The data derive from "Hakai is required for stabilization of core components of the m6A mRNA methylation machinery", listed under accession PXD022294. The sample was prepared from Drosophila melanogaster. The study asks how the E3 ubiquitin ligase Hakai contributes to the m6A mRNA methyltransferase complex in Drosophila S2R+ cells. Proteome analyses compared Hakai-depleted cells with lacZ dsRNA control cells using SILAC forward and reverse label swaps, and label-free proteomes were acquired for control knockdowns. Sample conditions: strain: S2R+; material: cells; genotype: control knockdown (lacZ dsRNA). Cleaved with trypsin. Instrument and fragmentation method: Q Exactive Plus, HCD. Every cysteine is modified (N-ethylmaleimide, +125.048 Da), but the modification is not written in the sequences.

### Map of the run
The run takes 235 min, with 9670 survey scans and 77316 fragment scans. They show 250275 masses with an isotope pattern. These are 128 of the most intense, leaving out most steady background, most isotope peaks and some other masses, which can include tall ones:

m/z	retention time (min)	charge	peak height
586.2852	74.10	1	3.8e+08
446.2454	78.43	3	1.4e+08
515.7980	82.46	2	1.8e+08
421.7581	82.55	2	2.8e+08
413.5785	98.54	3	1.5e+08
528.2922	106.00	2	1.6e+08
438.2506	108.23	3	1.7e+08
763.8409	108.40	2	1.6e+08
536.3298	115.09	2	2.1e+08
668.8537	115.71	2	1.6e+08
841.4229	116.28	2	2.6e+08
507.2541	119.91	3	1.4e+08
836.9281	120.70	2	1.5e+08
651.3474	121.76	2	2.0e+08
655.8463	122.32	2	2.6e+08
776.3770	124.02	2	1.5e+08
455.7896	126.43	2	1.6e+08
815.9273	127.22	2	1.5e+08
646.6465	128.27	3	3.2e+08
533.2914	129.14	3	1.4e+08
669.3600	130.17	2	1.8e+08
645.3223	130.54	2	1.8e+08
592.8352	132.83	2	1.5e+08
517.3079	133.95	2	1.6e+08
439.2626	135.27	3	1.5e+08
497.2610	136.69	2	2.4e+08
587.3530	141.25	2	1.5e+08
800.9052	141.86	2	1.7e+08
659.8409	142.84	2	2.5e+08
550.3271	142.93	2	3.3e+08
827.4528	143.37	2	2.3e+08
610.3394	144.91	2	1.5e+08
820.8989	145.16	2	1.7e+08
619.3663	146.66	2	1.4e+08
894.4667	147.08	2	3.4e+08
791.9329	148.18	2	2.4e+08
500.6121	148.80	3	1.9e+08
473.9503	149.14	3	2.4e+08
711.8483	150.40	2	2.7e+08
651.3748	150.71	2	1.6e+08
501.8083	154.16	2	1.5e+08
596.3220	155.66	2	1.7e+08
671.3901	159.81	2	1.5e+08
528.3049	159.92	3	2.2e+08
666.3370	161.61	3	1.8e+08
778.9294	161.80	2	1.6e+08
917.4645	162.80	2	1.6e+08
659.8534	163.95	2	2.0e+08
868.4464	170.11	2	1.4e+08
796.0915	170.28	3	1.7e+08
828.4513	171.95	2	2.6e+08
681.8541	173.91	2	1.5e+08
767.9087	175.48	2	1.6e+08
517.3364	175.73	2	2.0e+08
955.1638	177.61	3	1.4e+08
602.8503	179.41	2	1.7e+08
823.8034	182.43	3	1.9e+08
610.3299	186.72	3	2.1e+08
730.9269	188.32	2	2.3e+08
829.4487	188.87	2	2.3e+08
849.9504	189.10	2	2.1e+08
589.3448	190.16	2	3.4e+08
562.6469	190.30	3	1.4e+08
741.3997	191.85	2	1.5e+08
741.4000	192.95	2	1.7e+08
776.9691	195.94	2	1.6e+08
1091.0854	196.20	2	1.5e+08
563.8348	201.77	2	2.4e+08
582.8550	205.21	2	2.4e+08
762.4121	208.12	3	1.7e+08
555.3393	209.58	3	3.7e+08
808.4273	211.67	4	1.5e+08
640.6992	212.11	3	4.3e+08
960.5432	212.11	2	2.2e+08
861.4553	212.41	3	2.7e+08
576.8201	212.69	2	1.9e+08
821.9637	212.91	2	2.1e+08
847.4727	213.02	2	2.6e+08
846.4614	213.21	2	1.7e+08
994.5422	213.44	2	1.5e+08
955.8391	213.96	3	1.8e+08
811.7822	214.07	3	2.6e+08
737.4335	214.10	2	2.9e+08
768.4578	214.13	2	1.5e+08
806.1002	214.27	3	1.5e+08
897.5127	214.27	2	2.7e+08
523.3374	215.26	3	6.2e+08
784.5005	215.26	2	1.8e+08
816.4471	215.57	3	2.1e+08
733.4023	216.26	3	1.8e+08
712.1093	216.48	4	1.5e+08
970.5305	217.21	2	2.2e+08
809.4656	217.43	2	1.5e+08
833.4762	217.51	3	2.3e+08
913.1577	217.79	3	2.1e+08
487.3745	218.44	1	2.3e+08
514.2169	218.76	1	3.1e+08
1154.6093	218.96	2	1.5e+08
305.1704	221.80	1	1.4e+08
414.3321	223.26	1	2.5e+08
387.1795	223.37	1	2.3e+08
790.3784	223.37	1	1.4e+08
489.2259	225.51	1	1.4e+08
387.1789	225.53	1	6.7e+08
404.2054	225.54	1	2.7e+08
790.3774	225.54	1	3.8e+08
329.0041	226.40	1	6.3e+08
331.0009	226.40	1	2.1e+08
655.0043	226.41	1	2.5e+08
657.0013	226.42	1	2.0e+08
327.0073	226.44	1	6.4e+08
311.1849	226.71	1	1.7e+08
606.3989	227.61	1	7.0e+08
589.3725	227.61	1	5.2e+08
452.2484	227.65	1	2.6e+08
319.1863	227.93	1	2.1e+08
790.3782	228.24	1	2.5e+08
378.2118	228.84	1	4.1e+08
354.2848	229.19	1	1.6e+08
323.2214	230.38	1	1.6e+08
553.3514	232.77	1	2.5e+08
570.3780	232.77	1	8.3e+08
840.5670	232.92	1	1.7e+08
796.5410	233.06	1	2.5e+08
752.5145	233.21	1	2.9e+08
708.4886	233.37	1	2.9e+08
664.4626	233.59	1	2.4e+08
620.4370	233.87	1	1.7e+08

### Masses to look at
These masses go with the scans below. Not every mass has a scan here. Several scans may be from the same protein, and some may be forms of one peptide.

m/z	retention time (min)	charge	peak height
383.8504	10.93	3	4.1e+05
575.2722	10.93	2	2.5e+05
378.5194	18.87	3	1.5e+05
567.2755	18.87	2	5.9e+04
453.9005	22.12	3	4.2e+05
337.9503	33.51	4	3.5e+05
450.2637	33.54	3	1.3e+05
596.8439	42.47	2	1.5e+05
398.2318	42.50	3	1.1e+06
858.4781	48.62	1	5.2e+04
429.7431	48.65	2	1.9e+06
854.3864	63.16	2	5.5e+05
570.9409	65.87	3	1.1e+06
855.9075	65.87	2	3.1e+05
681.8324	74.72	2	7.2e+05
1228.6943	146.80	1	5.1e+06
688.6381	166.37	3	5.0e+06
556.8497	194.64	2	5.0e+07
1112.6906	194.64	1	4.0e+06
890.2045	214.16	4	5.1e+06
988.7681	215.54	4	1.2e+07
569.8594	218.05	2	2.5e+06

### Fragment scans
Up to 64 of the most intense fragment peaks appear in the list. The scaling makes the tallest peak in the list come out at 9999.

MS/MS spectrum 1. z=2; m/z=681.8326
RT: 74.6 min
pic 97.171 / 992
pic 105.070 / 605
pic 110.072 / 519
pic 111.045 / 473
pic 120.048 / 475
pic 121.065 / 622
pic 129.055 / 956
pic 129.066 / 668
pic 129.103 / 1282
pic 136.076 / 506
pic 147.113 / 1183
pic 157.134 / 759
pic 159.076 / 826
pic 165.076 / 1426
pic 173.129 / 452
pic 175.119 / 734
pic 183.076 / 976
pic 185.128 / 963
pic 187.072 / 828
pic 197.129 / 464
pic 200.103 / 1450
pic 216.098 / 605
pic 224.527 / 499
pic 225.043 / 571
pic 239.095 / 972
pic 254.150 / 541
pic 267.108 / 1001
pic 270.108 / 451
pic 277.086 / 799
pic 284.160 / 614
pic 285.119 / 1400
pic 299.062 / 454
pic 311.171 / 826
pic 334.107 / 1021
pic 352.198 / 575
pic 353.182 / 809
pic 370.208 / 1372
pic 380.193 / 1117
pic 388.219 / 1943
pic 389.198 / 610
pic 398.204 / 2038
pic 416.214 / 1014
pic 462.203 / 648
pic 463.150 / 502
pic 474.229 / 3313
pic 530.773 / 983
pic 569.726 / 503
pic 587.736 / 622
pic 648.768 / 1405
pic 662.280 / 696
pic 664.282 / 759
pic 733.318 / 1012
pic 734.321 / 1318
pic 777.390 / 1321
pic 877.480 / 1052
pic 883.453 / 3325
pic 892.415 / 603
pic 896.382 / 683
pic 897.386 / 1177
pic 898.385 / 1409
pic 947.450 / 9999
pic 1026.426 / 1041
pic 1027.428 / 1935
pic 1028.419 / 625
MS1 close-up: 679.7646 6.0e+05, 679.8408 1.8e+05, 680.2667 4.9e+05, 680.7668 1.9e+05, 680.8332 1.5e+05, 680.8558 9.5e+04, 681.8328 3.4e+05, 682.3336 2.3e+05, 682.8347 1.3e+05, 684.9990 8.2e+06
Peak labels:
147.113,y1 +K
947.450,y8
474.229,y8^2
530.773,y9^2 +L
129.066,b2 +AG
216.098,b3 +S
416.214,b5 +SL
129.103,y1-H2O
883.453,y8-CH4SO
285.119,b4-H2O
398.204,b5-H2O
388.219,a5
Top candidate: AGSSLPEM(ox)VAQEK
Estimated probability: 90%
From: Dynactin subunit 1 (DCTN1-p150, P13496)

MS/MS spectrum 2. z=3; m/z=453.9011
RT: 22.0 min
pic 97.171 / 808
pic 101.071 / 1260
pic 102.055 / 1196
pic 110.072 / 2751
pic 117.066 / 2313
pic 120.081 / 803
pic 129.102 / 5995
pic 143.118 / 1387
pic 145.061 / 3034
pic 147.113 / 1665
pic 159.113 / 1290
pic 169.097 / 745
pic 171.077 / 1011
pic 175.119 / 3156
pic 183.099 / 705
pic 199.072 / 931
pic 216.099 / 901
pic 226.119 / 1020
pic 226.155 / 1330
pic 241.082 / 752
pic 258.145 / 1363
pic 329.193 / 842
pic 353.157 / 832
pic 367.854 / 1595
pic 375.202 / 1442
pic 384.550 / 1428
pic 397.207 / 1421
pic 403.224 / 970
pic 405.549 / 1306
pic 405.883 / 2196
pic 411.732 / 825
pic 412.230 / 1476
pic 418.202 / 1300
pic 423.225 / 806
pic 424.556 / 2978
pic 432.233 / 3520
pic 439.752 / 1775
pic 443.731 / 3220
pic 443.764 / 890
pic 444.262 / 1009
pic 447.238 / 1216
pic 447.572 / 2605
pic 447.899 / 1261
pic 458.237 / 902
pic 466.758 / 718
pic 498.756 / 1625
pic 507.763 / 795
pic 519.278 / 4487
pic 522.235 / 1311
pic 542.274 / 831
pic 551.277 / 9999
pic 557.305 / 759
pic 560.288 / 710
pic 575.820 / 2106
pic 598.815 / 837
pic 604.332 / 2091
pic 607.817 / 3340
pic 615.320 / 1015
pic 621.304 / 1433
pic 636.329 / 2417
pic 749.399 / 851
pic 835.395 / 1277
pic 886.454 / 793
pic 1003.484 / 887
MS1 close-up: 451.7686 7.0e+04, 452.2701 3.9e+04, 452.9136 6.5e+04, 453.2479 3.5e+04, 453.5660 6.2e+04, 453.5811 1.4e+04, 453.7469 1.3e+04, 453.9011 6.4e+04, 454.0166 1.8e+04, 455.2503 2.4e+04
Peak labels:
175.119,y1 +R
522.235,y4 +EAM(ox)
621.304,y5 +V
749.399,y6 +K
375.202,y6^2
886.454,y7 +H
443.731,y7^2
507.763,y8^2 +Q
551.277,y9^2 +S
367.854,y9^3
607.817,y10^2 +L
405.549,y10^3
636.329,y11^2 +G
424.556,y11^3
145.061,b2 +SG
258.145,b3 +L
519.278,b10^2
329.193,y3-CH4SO
458.237,y4-CH4SO
557.305,y5-CH4SO
411.732,y7-CH4SO^2
498.756,y8-H2O^2
542.274,y9-H2O^2
575.820,y10-CH4SO^2
598.815,y10-H2O^2
604.332,y11-CH4SO^2
117.066,a2
432.233,prec-CH4SO^3
216.099,internal SQ
353.157,internal SQH
101.071,imm Q
102.055,imm E
110.072,imm H
405.883,y10^3+i
412.230,y7-CH4SO^2+i
Top candidate: SGLSQHKVEAM(ox)R selected as M+1
Estimated probability: 99%
From: Dynactin subunit 1 (DCTN1-p150, P13496)

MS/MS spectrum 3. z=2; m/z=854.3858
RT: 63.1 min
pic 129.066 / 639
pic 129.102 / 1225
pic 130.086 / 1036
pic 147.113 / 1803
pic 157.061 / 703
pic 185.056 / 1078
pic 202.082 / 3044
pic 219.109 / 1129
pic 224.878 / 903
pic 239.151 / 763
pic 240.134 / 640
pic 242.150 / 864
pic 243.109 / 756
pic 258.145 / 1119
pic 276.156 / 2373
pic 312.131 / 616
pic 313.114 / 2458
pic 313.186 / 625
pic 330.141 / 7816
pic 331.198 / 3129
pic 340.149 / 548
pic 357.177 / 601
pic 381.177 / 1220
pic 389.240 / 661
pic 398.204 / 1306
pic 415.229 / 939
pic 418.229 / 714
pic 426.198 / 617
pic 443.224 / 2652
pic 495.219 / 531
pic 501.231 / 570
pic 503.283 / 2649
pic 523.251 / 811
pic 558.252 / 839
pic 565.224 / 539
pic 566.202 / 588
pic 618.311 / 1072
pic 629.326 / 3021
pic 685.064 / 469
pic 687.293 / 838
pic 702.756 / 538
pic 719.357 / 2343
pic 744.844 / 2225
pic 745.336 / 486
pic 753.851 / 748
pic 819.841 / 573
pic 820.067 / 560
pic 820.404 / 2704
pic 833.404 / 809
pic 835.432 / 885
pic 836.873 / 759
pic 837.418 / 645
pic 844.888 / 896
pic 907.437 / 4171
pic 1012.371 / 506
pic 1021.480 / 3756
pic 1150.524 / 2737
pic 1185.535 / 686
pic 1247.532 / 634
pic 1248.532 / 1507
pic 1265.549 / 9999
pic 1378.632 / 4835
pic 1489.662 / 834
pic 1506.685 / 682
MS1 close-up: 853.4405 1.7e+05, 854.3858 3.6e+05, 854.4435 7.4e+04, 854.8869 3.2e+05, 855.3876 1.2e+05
Peak labels:
147.113,y1 +K
276.156,y2 +E
389.240,y3 +I
503.283,y4 +N
618.311,y5 +D
719.357,y6 +T
820.404,y7 +T
907.437,y8 +S
1021.480,y9 +N
1150.524,y10 +E
1265.549,y11 +D
1378.632,y12 +L
1506.685,y13 +Q
753.851,y13^2
202.082,b2 +SN
330.141,b3 +Q
443.224,b4 +L
558.252,b5 +D
687.293,b6 +E
129.102,y1-H2O
130.086,y1-NH3
258.145,y2-H2O
1247.532,y11-H2O
1248.532,y11-NH3
1489.662,y13-NH3
744.844,y13-H2O^2
745.336,y13-NH3^2
185.056,b2-NH3
312.131,b3-H2O
313.114,b3-NH3
426.198,b4-NH3
415.229,a4
242.150,internal QL
243.109,internal NQ
357.177,internal QLD
Top candidate: SNQLDENSTTDNIEK
Estimated probability: 99%
From: Dynactin subunit 1 (DCTN1-p150, P13496)

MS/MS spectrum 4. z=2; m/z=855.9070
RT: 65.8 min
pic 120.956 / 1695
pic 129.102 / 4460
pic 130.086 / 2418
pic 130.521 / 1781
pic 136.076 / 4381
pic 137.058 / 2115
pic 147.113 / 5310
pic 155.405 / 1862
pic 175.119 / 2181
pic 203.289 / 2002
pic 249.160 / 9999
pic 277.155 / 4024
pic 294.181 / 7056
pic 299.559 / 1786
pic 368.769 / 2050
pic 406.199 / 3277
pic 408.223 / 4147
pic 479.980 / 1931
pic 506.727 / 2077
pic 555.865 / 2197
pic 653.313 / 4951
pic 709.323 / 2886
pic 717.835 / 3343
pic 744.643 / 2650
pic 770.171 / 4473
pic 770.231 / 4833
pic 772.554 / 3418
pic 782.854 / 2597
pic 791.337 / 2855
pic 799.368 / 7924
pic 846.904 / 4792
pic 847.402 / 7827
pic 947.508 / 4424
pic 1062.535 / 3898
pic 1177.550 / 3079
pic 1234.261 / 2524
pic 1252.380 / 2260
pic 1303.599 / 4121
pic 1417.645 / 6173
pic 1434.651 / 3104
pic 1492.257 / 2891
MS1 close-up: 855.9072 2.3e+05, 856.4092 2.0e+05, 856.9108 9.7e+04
Peak labels:
147.113,y1 +K
294.181,y2 +F
408.223,y3 +N
947.508,y8
1062.535,y9 +D
1177.550,y10 +D
653.313,y11^2 +Q
1434.651,y12 +E
717.835,y12^2
799.368,y13^2 +Y
277.155,b2 +IY
406.199,b3 +E
1303.599,b11
1417.645,b12 +N
709.323,b12^2
782.854,b13^2 +F
129.102,y1-H2O
130.086,y1-NH3
249.160,a2
846.904,prec-H2O^2
847.402,prec-NH3^2
136.076,imm Y
Top candidate: IYEQDDRGPTQNFK
Estimated probability: 99%
From: Dynactin subunit 1 (DCTN1-p150, P13496)

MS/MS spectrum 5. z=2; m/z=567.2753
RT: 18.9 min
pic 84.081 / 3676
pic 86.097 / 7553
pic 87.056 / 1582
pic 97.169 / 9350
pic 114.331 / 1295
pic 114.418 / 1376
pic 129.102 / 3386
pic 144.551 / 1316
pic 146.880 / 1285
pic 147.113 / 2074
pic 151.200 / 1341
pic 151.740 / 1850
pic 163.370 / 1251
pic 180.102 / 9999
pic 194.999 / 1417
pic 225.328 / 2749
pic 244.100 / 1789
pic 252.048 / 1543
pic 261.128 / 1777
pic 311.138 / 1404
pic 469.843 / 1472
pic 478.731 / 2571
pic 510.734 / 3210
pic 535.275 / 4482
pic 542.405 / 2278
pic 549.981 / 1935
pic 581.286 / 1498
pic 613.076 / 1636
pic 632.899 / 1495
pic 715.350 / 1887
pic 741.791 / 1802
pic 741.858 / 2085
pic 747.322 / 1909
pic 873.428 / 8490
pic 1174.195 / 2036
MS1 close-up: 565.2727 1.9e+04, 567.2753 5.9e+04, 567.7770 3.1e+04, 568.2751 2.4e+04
Peak labels:
147.113,y1 +K
715.350,y6
873.428,y8 +SA
510.734,y9^2 +M(ox)
261.128,b2 +IM(ox)
129.102,y1-H2O
478.731,y9-CH4SO^2
535.275,prec-CH4SO^2
84.081,imm K-NH3
86.097,imm L/I
Top candidate: IM(ox)SAMHQATK
Estimated probability: 90%
From: Dynactin subunit 1 (DCTN1-p150, P13496)

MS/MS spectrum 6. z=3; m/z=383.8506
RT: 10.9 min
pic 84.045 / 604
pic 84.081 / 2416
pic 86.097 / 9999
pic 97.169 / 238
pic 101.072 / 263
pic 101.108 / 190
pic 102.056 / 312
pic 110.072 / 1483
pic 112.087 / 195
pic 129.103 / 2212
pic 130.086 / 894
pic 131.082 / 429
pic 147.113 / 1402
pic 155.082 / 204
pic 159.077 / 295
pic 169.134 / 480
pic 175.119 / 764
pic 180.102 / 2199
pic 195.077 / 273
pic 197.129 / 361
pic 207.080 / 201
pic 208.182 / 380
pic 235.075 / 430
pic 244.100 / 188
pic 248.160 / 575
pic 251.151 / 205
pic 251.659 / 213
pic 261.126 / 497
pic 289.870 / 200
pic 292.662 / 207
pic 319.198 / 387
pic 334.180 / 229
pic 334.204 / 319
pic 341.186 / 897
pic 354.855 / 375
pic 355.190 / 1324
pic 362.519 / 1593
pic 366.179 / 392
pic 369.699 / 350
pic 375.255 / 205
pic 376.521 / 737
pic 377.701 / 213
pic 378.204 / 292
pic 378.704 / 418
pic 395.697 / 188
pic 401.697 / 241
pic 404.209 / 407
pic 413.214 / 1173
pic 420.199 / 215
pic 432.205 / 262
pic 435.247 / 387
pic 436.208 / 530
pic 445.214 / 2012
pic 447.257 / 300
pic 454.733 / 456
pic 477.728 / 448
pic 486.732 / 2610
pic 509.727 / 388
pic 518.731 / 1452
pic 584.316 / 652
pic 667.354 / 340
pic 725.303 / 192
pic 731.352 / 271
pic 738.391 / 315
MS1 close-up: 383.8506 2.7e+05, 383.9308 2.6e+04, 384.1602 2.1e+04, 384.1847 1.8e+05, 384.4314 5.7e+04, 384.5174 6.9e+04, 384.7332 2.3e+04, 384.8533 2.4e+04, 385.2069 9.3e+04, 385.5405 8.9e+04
Relative to scan 5, the neutral mass is about 15.99 Da heavier. Recurring here: scan 5's b2 and y1. Shifted by that mass, divided by the ion's charge: scan 5's y6 to 731.352, y9^2 to 518.731.
Peak labels:
147.113,y1 +K
248.160,y2 +T
319.198,y3 +A
447.257,y4 +Q
584.316,y5 +H
292.662,y5^2
731.352,y6 +M(ox)
366.179,y6^2
401.697,y7^2 +A
445.214,y8^2 +S
518.731,y9^2 +M(ox)
261.126,b2 +IM(ox)
129.103,y1-H2O
130.086,y1-NH3
667.354,y6-CH4SO
334.180,y6-CH4SO^2
738.391,y7-CH4SO
369.699,y7-CH4SO^2
413.214,y8-CH4SO^2
436.208,y8-H2O^2
486.732,y9-CH4SO^2
509.727,y9-H2O^2
197.129,b2-CH4SO
362.519,prec-CH4SO^3
131.082,internal SA-CO
159.077,internal SA
207.080,internal M(ox)S-CO
235.075,internal M(ox)S
84.045,imm Q-NH3
84.081,imm K-NH3
86.097,imm L/I
101.072,imm Q
101.108,imm K
110.072,imm H
Top candidate: IM(ox)SAM(ox)HQATK
Estimated probability: 99%
From: Dynactin subunit 1 (DCTN1-p150, P13496)

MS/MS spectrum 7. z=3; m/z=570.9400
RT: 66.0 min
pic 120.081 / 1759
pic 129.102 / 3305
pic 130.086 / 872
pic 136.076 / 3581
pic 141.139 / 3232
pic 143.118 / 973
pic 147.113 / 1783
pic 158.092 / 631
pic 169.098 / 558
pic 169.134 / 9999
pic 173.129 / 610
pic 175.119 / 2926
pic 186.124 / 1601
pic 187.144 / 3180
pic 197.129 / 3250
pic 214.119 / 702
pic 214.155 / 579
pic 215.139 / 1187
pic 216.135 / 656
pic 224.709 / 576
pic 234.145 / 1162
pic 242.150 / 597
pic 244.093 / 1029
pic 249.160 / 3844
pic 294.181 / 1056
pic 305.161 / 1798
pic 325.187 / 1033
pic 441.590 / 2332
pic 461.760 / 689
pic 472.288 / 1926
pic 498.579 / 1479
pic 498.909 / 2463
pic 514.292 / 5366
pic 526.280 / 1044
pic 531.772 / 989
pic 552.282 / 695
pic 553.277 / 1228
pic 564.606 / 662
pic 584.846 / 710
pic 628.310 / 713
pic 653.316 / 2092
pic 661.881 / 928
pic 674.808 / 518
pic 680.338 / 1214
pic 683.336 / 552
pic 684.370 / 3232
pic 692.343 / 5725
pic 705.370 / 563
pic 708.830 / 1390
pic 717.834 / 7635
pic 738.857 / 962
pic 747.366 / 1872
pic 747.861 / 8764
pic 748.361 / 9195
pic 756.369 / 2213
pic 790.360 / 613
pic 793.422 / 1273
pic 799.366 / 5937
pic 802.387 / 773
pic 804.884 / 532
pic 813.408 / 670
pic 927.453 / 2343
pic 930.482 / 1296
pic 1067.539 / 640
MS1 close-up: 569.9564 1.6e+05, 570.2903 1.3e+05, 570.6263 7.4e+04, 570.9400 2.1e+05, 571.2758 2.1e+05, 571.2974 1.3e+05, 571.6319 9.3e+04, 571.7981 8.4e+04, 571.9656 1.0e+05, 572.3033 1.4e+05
The same neutral mass as scan 4, in a different charge state and at about the same time. The peaks in common include that scan's y1, y2, y11^2, y12^2 and y13^2.
Peak labels:
147.113,y1 +K
294.181,y2 +F
531.772,y9^2
653.316,y11^2 +QD
717.834,y12^2 +E
799.366,y13^2 +Y
129.102,y1-H2O
130.086,y1-NH3
930.482,y8-NH3
708.830,y12-H2O^2
790.360,y13-H2O^2
249.160,a2
120.081,imm F
136.076,imm Y
Top candidate: IYEQDDRGPTQNFK
Estimated probability: 90%
From: Dynactin subunit 1 (DCTN1-p150, P13496)
Probably co-isolated: TLNEPDPTVR [z=2] - y1 175.119, b2 215.139, y4 472.288, y6 684.370, y7 813.408, y8 927.453

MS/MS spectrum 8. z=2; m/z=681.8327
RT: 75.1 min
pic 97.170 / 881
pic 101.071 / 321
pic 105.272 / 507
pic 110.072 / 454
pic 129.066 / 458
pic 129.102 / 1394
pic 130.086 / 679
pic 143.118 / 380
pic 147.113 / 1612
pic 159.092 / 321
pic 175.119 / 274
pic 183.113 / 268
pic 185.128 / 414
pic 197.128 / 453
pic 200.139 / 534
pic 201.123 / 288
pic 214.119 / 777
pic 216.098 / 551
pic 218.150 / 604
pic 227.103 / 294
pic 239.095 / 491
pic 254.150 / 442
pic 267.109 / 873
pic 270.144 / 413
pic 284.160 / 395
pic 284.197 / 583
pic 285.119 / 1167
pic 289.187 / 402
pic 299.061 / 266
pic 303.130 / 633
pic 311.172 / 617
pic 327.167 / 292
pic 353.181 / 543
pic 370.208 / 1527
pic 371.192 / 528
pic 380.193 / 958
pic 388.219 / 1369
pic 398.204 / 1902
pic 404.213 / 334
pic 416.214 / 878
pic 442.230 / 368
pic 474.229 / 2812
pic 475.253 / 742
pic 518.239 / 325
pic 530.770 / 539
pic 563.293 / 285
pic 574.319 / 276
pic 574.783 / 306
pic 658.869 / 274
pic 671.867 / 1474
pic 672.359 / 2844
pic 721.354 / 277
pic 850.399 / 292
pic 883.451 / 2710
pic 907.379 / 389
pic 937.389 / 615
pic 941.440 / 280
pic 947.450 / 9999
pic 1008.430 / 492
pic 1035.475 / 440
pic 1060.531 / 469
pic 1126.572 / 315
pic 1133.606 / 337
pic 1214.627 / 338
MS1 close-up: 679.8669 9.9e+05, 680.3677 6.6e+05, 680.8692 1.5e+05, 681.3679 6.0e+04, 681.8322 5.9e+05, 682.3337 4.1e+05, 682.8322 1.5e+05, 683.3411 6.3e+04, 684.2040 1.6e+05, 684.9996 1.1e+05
The same precursor as scan 1 and at about the same time. The peaks in common include scan 1's b2, b3, b5, y1, y8, y8^2 and y9^2.
Peak labels:
147.113,y1 +K
404.213,y3 +QE
475.253,y4 +A
574.319,y5 +V
721.354,y6 +M(ox)
850.399,y7 +E
947.450,y8 +P
474.229,y8^2
1060.531,y9 +L
530.770,y9^2
129.066,b2 +AG
216.098,b3 +S
303.130,b4 +S
416.214,b5 +L
129.102,y1-H2O
130.086,y1-NH3
883.451,y8-CH4SO
442.230,y8-CH4SO^2
285.119,b4-H2O
398.204,b5-H2O
941.440,b10-H2O
101.071,a2
388.219,a5
183.113,internal SL-H2O
201.123,internal SL
227.103,internal PE
Top candidate: AGSSLPEM(ox)VAQEK
Estimated probability: 99%
From: Dynactin subunit 1 (DCTN1-p150, P13496)

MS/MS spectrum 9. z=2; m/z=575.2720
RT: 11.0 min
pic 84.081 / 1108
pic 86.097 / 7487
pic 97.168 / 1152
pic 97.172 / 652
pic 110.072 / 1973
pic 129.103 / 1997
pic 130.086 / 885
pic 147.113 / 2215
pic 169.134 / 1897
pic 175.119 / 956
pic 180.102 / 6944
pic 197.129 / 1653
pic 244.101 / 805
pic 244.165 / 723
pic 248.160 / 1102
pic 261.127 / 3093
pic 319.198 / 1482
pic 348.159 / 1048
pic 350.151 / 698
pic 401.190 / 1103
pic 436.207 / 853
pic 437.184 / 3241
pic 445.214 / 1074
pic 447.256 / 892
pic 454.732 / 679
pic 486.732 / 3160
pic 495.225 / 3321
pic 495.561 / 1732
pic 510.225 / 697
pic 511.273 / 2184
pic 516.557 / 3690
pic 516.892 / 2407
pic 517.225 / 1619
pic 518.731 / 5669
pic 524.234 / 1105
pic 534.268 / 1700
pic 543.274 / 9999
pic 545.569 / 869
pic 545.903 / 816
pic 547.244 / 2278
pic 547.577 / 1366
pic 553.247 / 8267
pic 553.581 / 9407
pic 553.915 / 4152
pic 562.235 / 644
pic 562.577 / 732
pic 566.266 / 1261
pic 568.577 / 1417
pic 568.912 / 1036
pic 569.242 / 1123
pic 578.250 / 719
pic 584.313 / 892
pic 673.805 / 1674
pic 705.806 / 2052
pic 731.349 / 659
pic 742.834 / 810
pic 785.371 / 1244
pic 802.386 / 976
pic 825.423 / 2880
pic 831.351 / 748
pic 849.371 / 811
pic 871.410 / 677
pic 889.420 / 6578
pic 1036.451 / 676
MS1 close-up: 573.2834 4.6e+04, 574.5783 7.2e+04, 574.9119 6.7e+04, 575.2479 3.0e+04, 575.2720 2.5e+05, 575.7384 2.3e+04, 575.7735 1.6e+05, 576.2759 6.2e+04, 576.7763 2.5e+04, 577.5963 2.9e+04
The same neutral mass as scan 6, in a different charge state and at about the same time. Recurring here: that scan's y1, y2, y3, y4, y5, y6, y8^2 and y9^2.
Peak labels:
147.113,y1 +K
248.160,y2 +T
319.198,y3 +A
447.256,y4 +Q
584.313,y5 +H
731.349,y6 +M(ox)
802.386,y7 +A
889.420,y8 +S
445.214,y8^2
1036.451,y9 +M(ox)
518.731,y9^2
261.127,b2 +IM(ox)
348.159,b3 +S
831.351,b7
129.103,y1-H2O
130.086,y1-NH3
825.423,y8-CH4SO
871.410,y8-H2O
436.207,y8-H2O^2
486.732,y9-CH4SO^2
197.129,b2-CH4SO
401.190,b4-H2O
543.274,prec-CH4SO^2
566.266,prec-H2O^2
84.081,imm K-NH3
86.097,imm L/I
110.072,imm H
Top candidate: IM(ox)SAM(ox)HQATK
Estimated probability: 99%
From: Dynactin subunit 1 (DCTN1-p150, P13496)

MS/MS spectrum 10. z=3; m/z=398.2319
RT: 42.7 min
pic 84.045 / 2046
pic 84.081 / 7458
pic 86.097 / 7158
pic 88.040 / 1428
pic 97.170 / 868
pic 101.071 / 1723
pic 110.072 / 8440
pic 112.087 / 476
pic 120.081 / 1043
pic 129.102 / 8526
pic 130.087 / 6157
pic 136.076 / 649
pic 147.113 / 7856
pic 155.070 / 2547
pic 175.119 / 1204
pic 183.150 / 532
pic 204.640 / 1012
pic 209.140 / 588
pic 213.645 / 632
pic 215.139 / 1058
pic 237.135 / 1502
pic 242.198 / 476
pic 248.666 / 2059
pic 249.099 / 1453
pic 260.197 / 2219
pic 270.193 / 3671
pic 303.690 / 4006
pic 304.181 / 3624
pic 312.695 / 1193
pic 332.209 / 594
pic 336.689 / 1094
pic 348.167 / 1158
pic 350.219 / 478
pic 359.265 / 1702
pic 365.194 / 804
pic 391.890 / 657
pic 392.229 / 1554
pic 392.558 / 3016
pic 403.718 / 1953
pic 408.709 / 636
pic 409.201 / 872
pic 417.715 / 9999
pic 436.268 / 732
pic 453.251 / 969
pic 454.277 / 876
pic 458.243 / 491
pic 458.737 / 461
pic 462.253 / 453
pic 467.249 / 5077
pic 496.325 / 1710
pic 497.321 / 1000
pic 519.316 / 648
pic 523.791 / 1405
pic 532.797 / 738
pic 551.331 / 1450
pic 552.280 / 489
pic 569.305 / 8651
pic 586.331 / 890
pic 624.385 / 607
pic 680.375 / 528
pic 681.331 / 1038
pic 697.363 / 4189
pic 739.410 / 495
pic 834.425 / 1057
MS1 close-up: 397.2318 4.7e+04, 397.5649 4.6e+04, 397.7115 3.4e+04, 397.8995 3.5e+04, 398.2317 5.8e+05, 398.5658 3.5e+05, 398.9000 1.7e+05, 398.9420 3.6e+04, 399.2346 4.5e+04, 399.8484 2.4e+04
Peak labels:
147.113,y1 +K
260.197,y2 +I
359.265,y3 +V
496.325,y4 +H
248.666,y4^2
624.385,y5 +Q
312.695,y5^2
739.410,y6 +D
462.253,y8^2 +PS
270.193,b2 +RL
454.277,b4 +PS
569.305,b5 +D
697.363,b6 +Q
834.425,b7 +H
417.715,b7^2
467.249,b8^2 +V
523.791,b9^2 +I
129.102,y1-H2O
130.087,y1-NH3
304.181,y5-NH3^2
453.251,y8-H2O^2
350.219,b3-NH3
175.119,b3-H2O^2
436.268,b4-H2O
552.280,b5-NH3
408.709,b7-H2O^2
409.201,b7-NH3^2
458.243,b8-H2O^2
458.737,b8-NH3^2
242.198,a2
392.229,prec-H2O^3
392.558,prec-NH3^3
209.140,internal HV-CO
237.135,internal HV
365.194,internal QHV
84.045,imm Q-NH3
84.081,imm K-NH3
86.097,imm L/I
88.040,imm D
101.071,imm Q
110.072,imm H
112.087,imm R-NH3
Top candidate: RLPSDQHVIK
Estimated probability: 99%
From: Dynactin subunit 1 (DCTN1-p150, P13496)

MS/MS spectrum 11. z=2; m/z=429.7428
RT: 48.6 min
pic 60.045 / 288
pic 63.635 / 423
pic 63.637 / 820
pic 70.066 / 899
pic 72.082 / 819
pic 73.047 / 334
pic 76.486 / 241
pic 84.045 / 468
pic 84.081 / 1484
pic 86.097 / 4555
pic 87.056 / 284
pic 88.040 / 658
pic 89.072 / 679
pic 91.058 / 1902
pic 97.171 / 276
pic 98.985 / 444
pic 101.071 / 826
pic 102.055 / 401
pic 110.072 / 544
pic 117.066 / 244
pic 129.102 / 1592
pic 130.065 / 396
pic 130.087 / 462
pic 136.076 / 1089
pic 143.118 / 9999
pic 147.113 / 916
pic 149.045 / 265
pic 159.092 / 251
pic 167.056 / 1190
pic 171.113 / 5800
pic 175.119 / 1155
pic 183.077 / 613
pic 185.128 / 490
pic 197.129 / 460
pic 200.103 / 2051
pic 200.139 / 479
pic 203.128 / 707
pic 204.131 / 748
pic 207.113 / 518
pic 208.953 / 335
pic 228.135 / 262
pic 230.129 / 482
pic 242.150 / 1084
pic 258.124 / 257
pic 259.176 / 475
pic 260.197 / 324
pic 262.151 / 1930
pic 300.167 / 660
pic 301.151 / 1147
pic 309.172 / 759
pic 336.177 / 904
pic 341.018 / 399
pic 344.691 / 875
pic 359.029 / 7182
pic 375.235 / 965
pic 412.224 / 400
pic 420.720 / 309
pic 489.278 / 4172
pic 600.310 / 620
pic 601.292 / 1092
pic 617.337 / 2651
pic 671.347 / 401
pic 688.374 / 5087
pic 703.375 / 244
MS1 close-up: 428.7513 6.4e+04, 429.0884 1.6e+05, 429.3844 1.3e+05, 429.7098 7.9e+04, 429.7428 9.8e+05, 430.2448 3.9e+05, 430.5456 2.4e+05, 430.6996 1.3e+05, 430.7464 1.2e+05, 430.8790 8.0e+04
Peak labels:
175.119,y1 +R
262.151,y2 +S
375.235,y3 +I
489.278,y4 +N
617.337,y5 +Q
309.172,y5^2
688.374,y6 +A
344.691,y6^2
171.113,b2 +GL
242.150,b3 +A
600.310,y5-NH3
300.167,y5-H2O^2
671.347,y6-NH3
336.177,y6-NH3^2
143.118,a2
185.128,internal LA
200.103,internal AQ
200.139,internal NI-CO
228.135,internal NI
60.045,imm S
84.045,imm Q-NH3
86.097,imm L/I
87.056,imm N
101.071,imm Q
Top candidate: GLAQNISR
Estimated probability: 99%
From: Dynactin subunit 1 (DCTN1-p150, P13496)

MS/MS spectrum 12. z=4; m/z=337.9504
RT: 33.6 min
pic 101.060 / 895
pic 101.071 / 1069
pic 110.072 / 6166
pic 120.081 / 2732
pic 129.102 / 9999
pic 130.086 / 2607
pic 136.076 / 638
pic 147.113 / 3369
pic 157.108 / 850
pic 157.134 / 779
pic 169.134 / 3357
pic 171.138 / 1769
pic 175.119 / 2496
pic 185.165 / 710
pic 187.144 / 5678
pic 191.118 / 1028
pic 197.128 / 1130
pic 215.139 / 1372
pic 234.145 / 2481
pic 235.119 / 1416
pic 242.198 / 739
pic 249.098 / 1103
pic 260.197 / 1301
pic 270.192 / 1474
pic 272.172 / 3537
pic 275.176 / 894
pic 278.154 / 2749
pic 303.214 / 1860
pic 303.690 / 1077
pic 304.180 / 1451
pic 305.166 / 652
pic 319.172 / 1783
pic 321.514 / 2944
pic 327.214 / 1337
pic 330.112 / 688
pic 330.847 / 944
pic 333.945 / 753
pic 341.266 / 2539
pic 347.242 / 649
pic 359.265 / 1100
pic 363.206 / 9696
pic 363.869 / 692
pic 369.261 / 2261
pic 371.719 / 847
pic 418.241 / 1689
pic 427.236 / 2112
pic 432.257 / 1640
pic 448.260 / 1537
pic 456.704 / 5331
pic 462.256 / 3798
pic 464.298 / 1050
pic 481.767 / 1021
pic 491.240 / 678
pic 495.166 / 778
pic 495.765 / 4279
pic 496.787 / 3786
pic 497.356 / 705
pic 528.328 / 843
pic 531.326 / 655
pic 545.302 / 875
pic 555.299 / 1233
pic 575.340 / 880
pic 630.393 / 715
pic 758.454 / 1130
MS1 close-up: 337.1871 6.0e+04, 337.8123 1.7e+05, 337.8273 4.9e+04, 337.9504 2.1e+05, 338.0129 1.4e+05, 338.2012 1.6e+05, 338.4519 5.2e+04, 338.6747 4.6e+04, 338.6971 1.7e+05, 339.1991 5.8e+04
Relative to scan 10, this peptide measures about 156.10 Da heavier. The peaks in common include that scan's y1, y2, y3 and y8^2. Moved by the same mass, divided by the ion's charge: that scan's b7^2 to 495.765 (b8^2 here), b8^2 to 545.302 (b9^2 here).
Peak labels:
147.113,y1 +K
260.197,y2 +I
359.265,y3 +V
462.256,y8^2
157.108,b2^2 +RR
175.119,b4^3 +LP
363.206,b6^2 +SD
427.236,b7^2 +Q
495.765,b8^2 +H
330.847,b8^3
545.302,b9^2 +V
363.869,b9^3
129.102,y1-H2O
130.086,y1-NH3
304.180,y5-NH3^2
101.071,imm Q
110.072,imm H
Top candidate: RRLPSDQHVIK
Estimated probability: 99%
From: Dynactin subunit 1 (DCTN1-p150, P13496)

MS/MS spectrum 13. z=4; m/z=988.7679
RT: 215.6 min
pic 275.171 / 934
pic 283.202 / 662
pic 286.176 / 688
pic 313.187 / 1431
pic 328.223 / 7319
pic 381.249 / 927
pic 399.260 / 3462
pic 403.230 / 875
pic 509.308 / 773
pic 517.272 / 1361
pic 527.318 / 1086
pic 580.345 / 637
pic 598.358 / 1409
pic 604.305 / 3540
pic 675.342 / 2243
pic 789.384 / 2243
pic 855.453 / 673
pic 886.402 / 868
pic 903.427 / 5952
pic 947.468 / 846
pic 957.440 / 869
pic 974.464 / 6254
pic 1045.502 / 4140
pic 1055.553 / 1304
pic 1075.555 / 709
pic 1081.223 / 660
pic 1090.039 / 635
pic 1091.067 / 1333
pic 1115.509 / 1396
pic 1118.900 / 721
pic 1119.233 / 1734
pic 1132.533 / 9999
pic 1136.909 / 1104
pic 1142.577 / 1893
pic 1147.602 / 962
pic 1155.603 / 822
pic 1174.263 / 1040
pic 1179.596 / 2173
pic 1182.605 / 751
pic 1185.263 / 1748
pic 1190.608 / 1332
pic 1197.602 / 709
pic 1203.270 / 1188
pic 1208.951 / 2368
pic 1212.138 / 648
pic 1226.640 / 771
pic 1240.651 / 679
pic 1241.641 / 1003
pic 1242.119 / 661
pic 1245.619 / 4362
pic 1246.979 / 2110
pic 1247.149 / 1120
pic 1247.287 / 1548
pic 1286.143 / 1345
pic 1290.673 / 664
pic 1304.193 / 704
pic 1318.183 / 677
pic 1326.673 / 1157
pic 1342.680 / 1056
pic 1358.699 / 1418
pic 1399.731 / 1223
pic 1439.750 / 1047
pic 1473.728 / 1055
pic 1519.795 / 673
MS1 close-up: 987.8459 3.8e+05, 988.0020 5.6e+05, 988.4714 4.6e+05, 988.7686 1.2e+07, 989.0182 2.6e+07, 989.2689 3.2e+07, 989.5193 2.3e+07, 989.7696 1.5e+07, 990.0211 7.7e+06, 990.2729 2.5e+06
Peak labels:
275.171,y2 +QK
403.230,y3 +Q
517.272,y4 +N
604.305,y5 +S
675.342,y6 +A
789.384,y7 +N
903.427,y8 +N
974.464,y9 +A
1045.502,y10 +A
1132.533,y11 +S
1245.619,y12 +I
1358.699,y13 +I
1473.728,y14 +D
947.468,y17^2 +KEY
1286.143,y23^2
1342.680,y24^2 +I
1519.795,y27^2 +LQL
1118.900,y30^3 +NSD
1142.577,y31^3 +A
1185.263,y32^3 +Q
1208.951,y33^3 +A
328.223,b3 +TLL
399.260,b4 +A
527.318,b5 +Q
598.358,b6 +A
1155.603,b11
1226.640,b34^3
886.402,y8-NH3
957.440,y9-NH3
1115.509,y11-NH3
1242.119,y22-NH3^2
381.249,b4-H2O
509.308,b5-H2O
580.345,b6-H2O
313.187,internal LAQ
1119.233,y30^3+i
Top candidate: TLLAQANSDLQLIAQHLLDKEYDIISAANNASNQQK
Estimated probability: 99%
From: Dynactin subunit 1 (DCTN1-p150, P13496)

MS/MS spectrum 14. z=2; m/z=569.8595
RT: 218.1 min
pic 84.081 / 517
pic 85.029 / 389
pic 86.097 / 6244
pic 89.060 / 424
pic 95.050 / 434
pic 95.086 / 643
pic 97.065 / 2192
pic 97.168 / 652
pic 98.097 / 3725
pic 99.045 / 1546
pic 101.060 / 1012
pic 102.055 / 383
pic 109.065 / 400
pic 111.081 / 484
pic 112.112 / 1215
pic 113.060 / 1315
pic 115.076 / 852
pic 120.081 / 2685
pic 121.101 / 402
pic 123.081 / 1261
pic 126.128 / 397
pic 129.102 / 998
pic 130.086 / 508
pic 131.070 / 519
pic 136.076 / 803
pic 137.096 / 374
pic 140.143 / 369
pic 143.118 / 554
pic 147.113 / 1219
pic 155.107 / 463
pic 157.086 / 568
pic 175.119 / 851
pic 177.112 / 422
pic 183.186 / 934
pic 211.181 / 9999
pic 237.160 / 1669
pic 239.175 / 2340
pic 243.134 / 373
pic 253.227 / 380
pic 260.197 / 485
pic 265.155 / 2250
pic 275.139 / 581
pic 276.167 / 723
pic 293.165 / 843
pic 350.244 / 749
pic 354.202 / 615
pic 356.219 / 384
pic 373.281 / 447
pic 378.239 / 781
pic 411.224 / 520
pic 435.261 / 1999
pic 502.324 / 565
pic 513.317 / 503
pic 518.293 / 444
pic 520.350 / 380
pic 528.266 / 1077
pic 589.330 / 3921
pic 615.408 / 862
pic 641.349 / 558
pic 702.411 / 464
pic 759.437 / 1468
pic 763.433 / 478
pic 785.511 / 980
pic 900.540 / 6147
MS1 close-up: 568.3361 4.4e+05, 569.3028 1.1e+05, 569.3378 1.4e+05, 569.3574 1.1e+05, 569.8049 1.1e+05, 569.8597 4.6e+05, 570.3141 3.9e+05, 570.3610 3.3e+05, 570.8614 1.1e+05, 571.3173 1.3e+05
Peak labels:
147.113,y1 +K
260.197,y2 +L
373.281,y3 +L
502.324,y4 +E
615.408,y5 +I
785.511,y7 +GI
900.540,y8 +D
239.175,b2 +(+26)-IV
354.202,b3 +D
411.224,b4 +G
129.102,y1-H2O
130.086,y1-NH3
112.112,a1
211.181,a2
243.134,internal IE
356.219,internal IIE
84.081,imm K-NH3
86.097,imm L/I
102.055,imm E
Top candidate: (+26)-IVDGIIELLK
Estimated probability: 75%
From: Dynactin subunit 1 (DCTN1-p150, P13496), if the peptide is right

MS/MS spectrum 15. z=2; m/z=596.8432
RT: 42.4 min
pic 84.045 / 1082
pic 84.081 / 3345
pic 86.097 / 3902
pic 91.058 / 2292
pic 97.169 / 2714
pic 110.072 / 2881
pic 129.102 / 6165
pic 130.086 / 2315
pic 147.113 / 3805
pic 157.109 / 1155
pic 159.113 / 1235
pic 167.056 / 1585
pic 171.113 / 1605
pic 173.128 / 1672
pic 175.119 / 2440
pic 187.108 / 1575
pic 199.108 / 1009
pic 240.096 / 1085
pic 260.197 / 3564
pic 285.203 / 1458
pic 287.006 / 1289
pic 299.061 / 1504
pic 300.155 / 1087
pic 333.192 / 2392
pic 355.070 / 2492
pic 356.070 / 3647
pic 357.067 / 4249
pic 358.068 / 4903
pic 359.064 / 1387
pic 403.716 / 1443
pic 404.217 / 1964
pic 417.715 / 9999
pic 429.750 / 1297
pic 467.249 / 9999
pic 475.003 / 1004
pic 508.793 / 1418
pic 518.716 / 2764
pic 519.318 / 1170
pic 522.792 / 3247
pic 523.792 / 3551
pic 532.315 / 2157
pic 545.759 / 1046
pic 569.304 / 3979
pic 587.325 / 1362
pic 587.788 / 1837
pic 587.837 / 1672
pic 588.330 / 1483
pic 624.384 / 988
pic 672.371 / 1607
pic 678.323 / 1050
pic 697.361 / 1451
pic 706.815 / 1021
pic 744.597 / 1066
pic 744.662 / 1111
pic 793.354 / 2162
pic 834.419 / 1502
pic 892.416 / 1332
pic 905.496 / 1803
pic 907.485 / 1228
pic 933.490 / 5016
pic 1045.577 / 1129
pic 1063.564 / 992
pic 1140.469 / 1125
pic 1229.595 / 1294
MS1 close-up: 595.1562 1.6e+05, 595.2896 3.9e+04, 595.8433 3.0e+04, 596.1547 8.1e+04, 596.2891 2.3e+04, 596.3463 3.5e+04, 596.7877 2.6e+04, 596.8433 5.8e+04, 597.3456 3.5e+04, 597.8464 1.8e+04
Same neutral mass as scan 10, at another charge and at about the same time. The peaks in common include scan 10's b6, b7, b7^2, b8^2, b9^2, y1, y2 and y5.
Peak labels:
147.113,y1 +K
260.197,y2 +I
624.384,y5 +QHV
569.304,b5
697.361,b6 +Q
834.419,b7 +H
417.715,b7^2
933.490,b8 +V
467.249,b8^2
523.792,b9^2 +I
129.102,y1-H2O
130.086,y1-NH3
905.496,a8
587.837,prec-H2O^2
588.330,prec-NH3^2
84.045,imm Q-NH3
84.081,imm K-NH3
86.097,imm L/I
110.072,imm H
Top candidate: RLPSDQHVIK
Estimated probability: 99%
From: Dynactin subunit 1 (DCTN1-p150, P13496)

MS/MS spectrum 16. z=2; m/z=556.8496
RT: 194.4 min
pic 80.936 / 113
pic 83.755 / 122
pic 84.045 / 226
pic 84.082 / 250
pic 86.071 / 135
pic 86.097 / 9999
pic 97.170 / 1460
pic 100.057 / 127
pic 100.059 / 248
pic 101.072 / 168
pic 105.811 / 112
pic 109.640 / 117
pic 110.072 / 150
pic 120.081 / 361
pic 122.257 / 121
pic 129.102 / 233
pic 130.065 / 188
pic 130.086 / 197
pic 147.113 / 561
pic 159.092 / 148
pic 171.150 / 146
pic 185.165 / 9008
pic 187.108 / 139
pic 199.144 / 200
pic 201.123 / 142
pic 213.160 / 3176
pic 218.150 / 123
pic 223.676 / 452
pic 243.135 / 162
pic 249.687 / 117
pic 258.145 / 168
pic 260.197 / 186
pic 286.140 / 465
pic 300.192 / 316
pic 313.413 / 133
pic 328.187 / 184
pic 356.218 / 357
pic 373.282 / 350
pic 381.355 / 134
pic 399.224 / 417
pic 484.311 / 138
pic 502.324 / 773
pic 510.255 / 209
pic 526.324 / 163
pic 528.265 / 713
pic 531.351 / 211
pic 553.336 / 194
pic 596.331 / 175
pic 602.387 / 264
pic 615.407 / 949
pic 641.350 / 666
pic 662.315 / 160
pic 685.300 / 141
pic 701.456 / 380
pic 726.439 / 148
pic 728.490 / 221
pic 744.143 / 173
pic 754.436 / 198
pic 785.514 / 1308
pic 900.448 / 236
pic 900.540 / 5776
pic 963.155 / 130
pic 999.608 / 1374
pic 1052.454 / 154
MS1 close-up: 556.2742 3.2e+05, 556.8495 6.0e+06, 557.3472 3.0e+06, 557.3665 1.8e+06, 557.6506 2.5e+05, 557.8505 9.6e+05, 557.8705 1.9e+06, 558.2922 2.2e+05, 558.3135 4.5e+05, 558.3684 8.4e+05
Peak labels:
147.113,y1 +K
260.197,y2 +L
373.282,y3 +L
502.324,y4 +E
615.407,y5 +I
728.490,y6 +I
785.514,y7 +G
900.540,y8 +D
999.608,y9 +V
213.160,b2 +IV
328.187,b3 +D
129.102,y1-H2O
130.086,y1-NH3
484.311,y4-H2O
185.165,a2
300.192,a3
243.135,internal IE
286.140,internal DGI
356.218,internal IIE
399.224,internal DGII
84.045,imm E-H2O
84.082,imm K-NH3
86.097,imm L/I
Top candidate: IVDGIIELLK
Estimated probability: 99%
From: Dynactin subunit 1 (DCTN1-p150, P13496)

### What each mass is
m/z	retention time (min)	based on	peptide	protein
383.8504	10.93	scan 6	IM(ox)SAM(ox)HQATK	DCTN1-p150
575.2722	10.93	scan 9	IM(ox)SAM(ox)HQATK	DCTN1-p150
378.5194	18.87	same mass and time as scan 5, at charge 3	IM(ox)SAMHQATK	DCTN1-p150
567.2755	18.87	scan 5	IM(ox)SAMHQATK	DCTN1-p150
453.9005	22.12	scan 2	SGLSQHKVEAM(ox)R selected as M+1	DCTN1-p150
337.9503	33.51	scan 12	RRLPSDQHVIK	DCTN1-p150
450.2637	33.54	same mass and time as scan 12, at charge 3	RRLPSDQHVIK	DCTN1-p150
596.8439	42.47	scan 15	RLPSDQHVIK	DCTN1-p150
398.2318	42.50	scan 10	RLPSDQHVIK	DCTN1-p150
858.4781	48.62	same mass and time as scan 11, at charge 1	GLAQNISR	DCTN1-p150
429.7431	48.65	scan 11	GLAQNISR	DCTN1-p150
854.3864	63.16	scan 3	SNQLDENSTTDNIEK	DCTN1-p150
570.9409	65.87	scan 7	IYEQDDRGPTQNFK	DCTN1-p150
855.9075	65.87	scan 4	IYEQDDRGPTQNFK	DCTN1-p150
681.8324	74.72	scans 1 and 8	AGSSLPEM(ox)VAQEK	DCTN1-p150
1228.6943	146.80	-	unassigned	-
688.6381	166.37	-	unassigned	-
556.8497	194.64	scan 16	IVDGIIELLK	DCTN1-p150
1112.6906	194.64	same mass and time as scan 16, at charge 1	IVDGIIELLK	DCTN1-p150
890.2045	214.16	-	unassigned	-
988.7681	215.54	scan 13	TLLAQANSDLQLIAQHLLDKEYDIISAANNASNQQK	DCTN1-p150
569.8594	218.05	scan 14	(+26)-IVDGIIELLK (uncertain)	DCTN1-p150, if the peptide is right

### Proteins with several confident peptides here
- Scans 1, 2, 3, 4, 5, 6, 7, 8, 9, 10, 11, 12, 13, 15 and 16: 10 peptides of Dynactin subunit 1 (DCTN1-p150, P13496). These scans cover residues 713-750, 832-872 and 908-957 of its 1265 residues. Scan 14 may belong here too.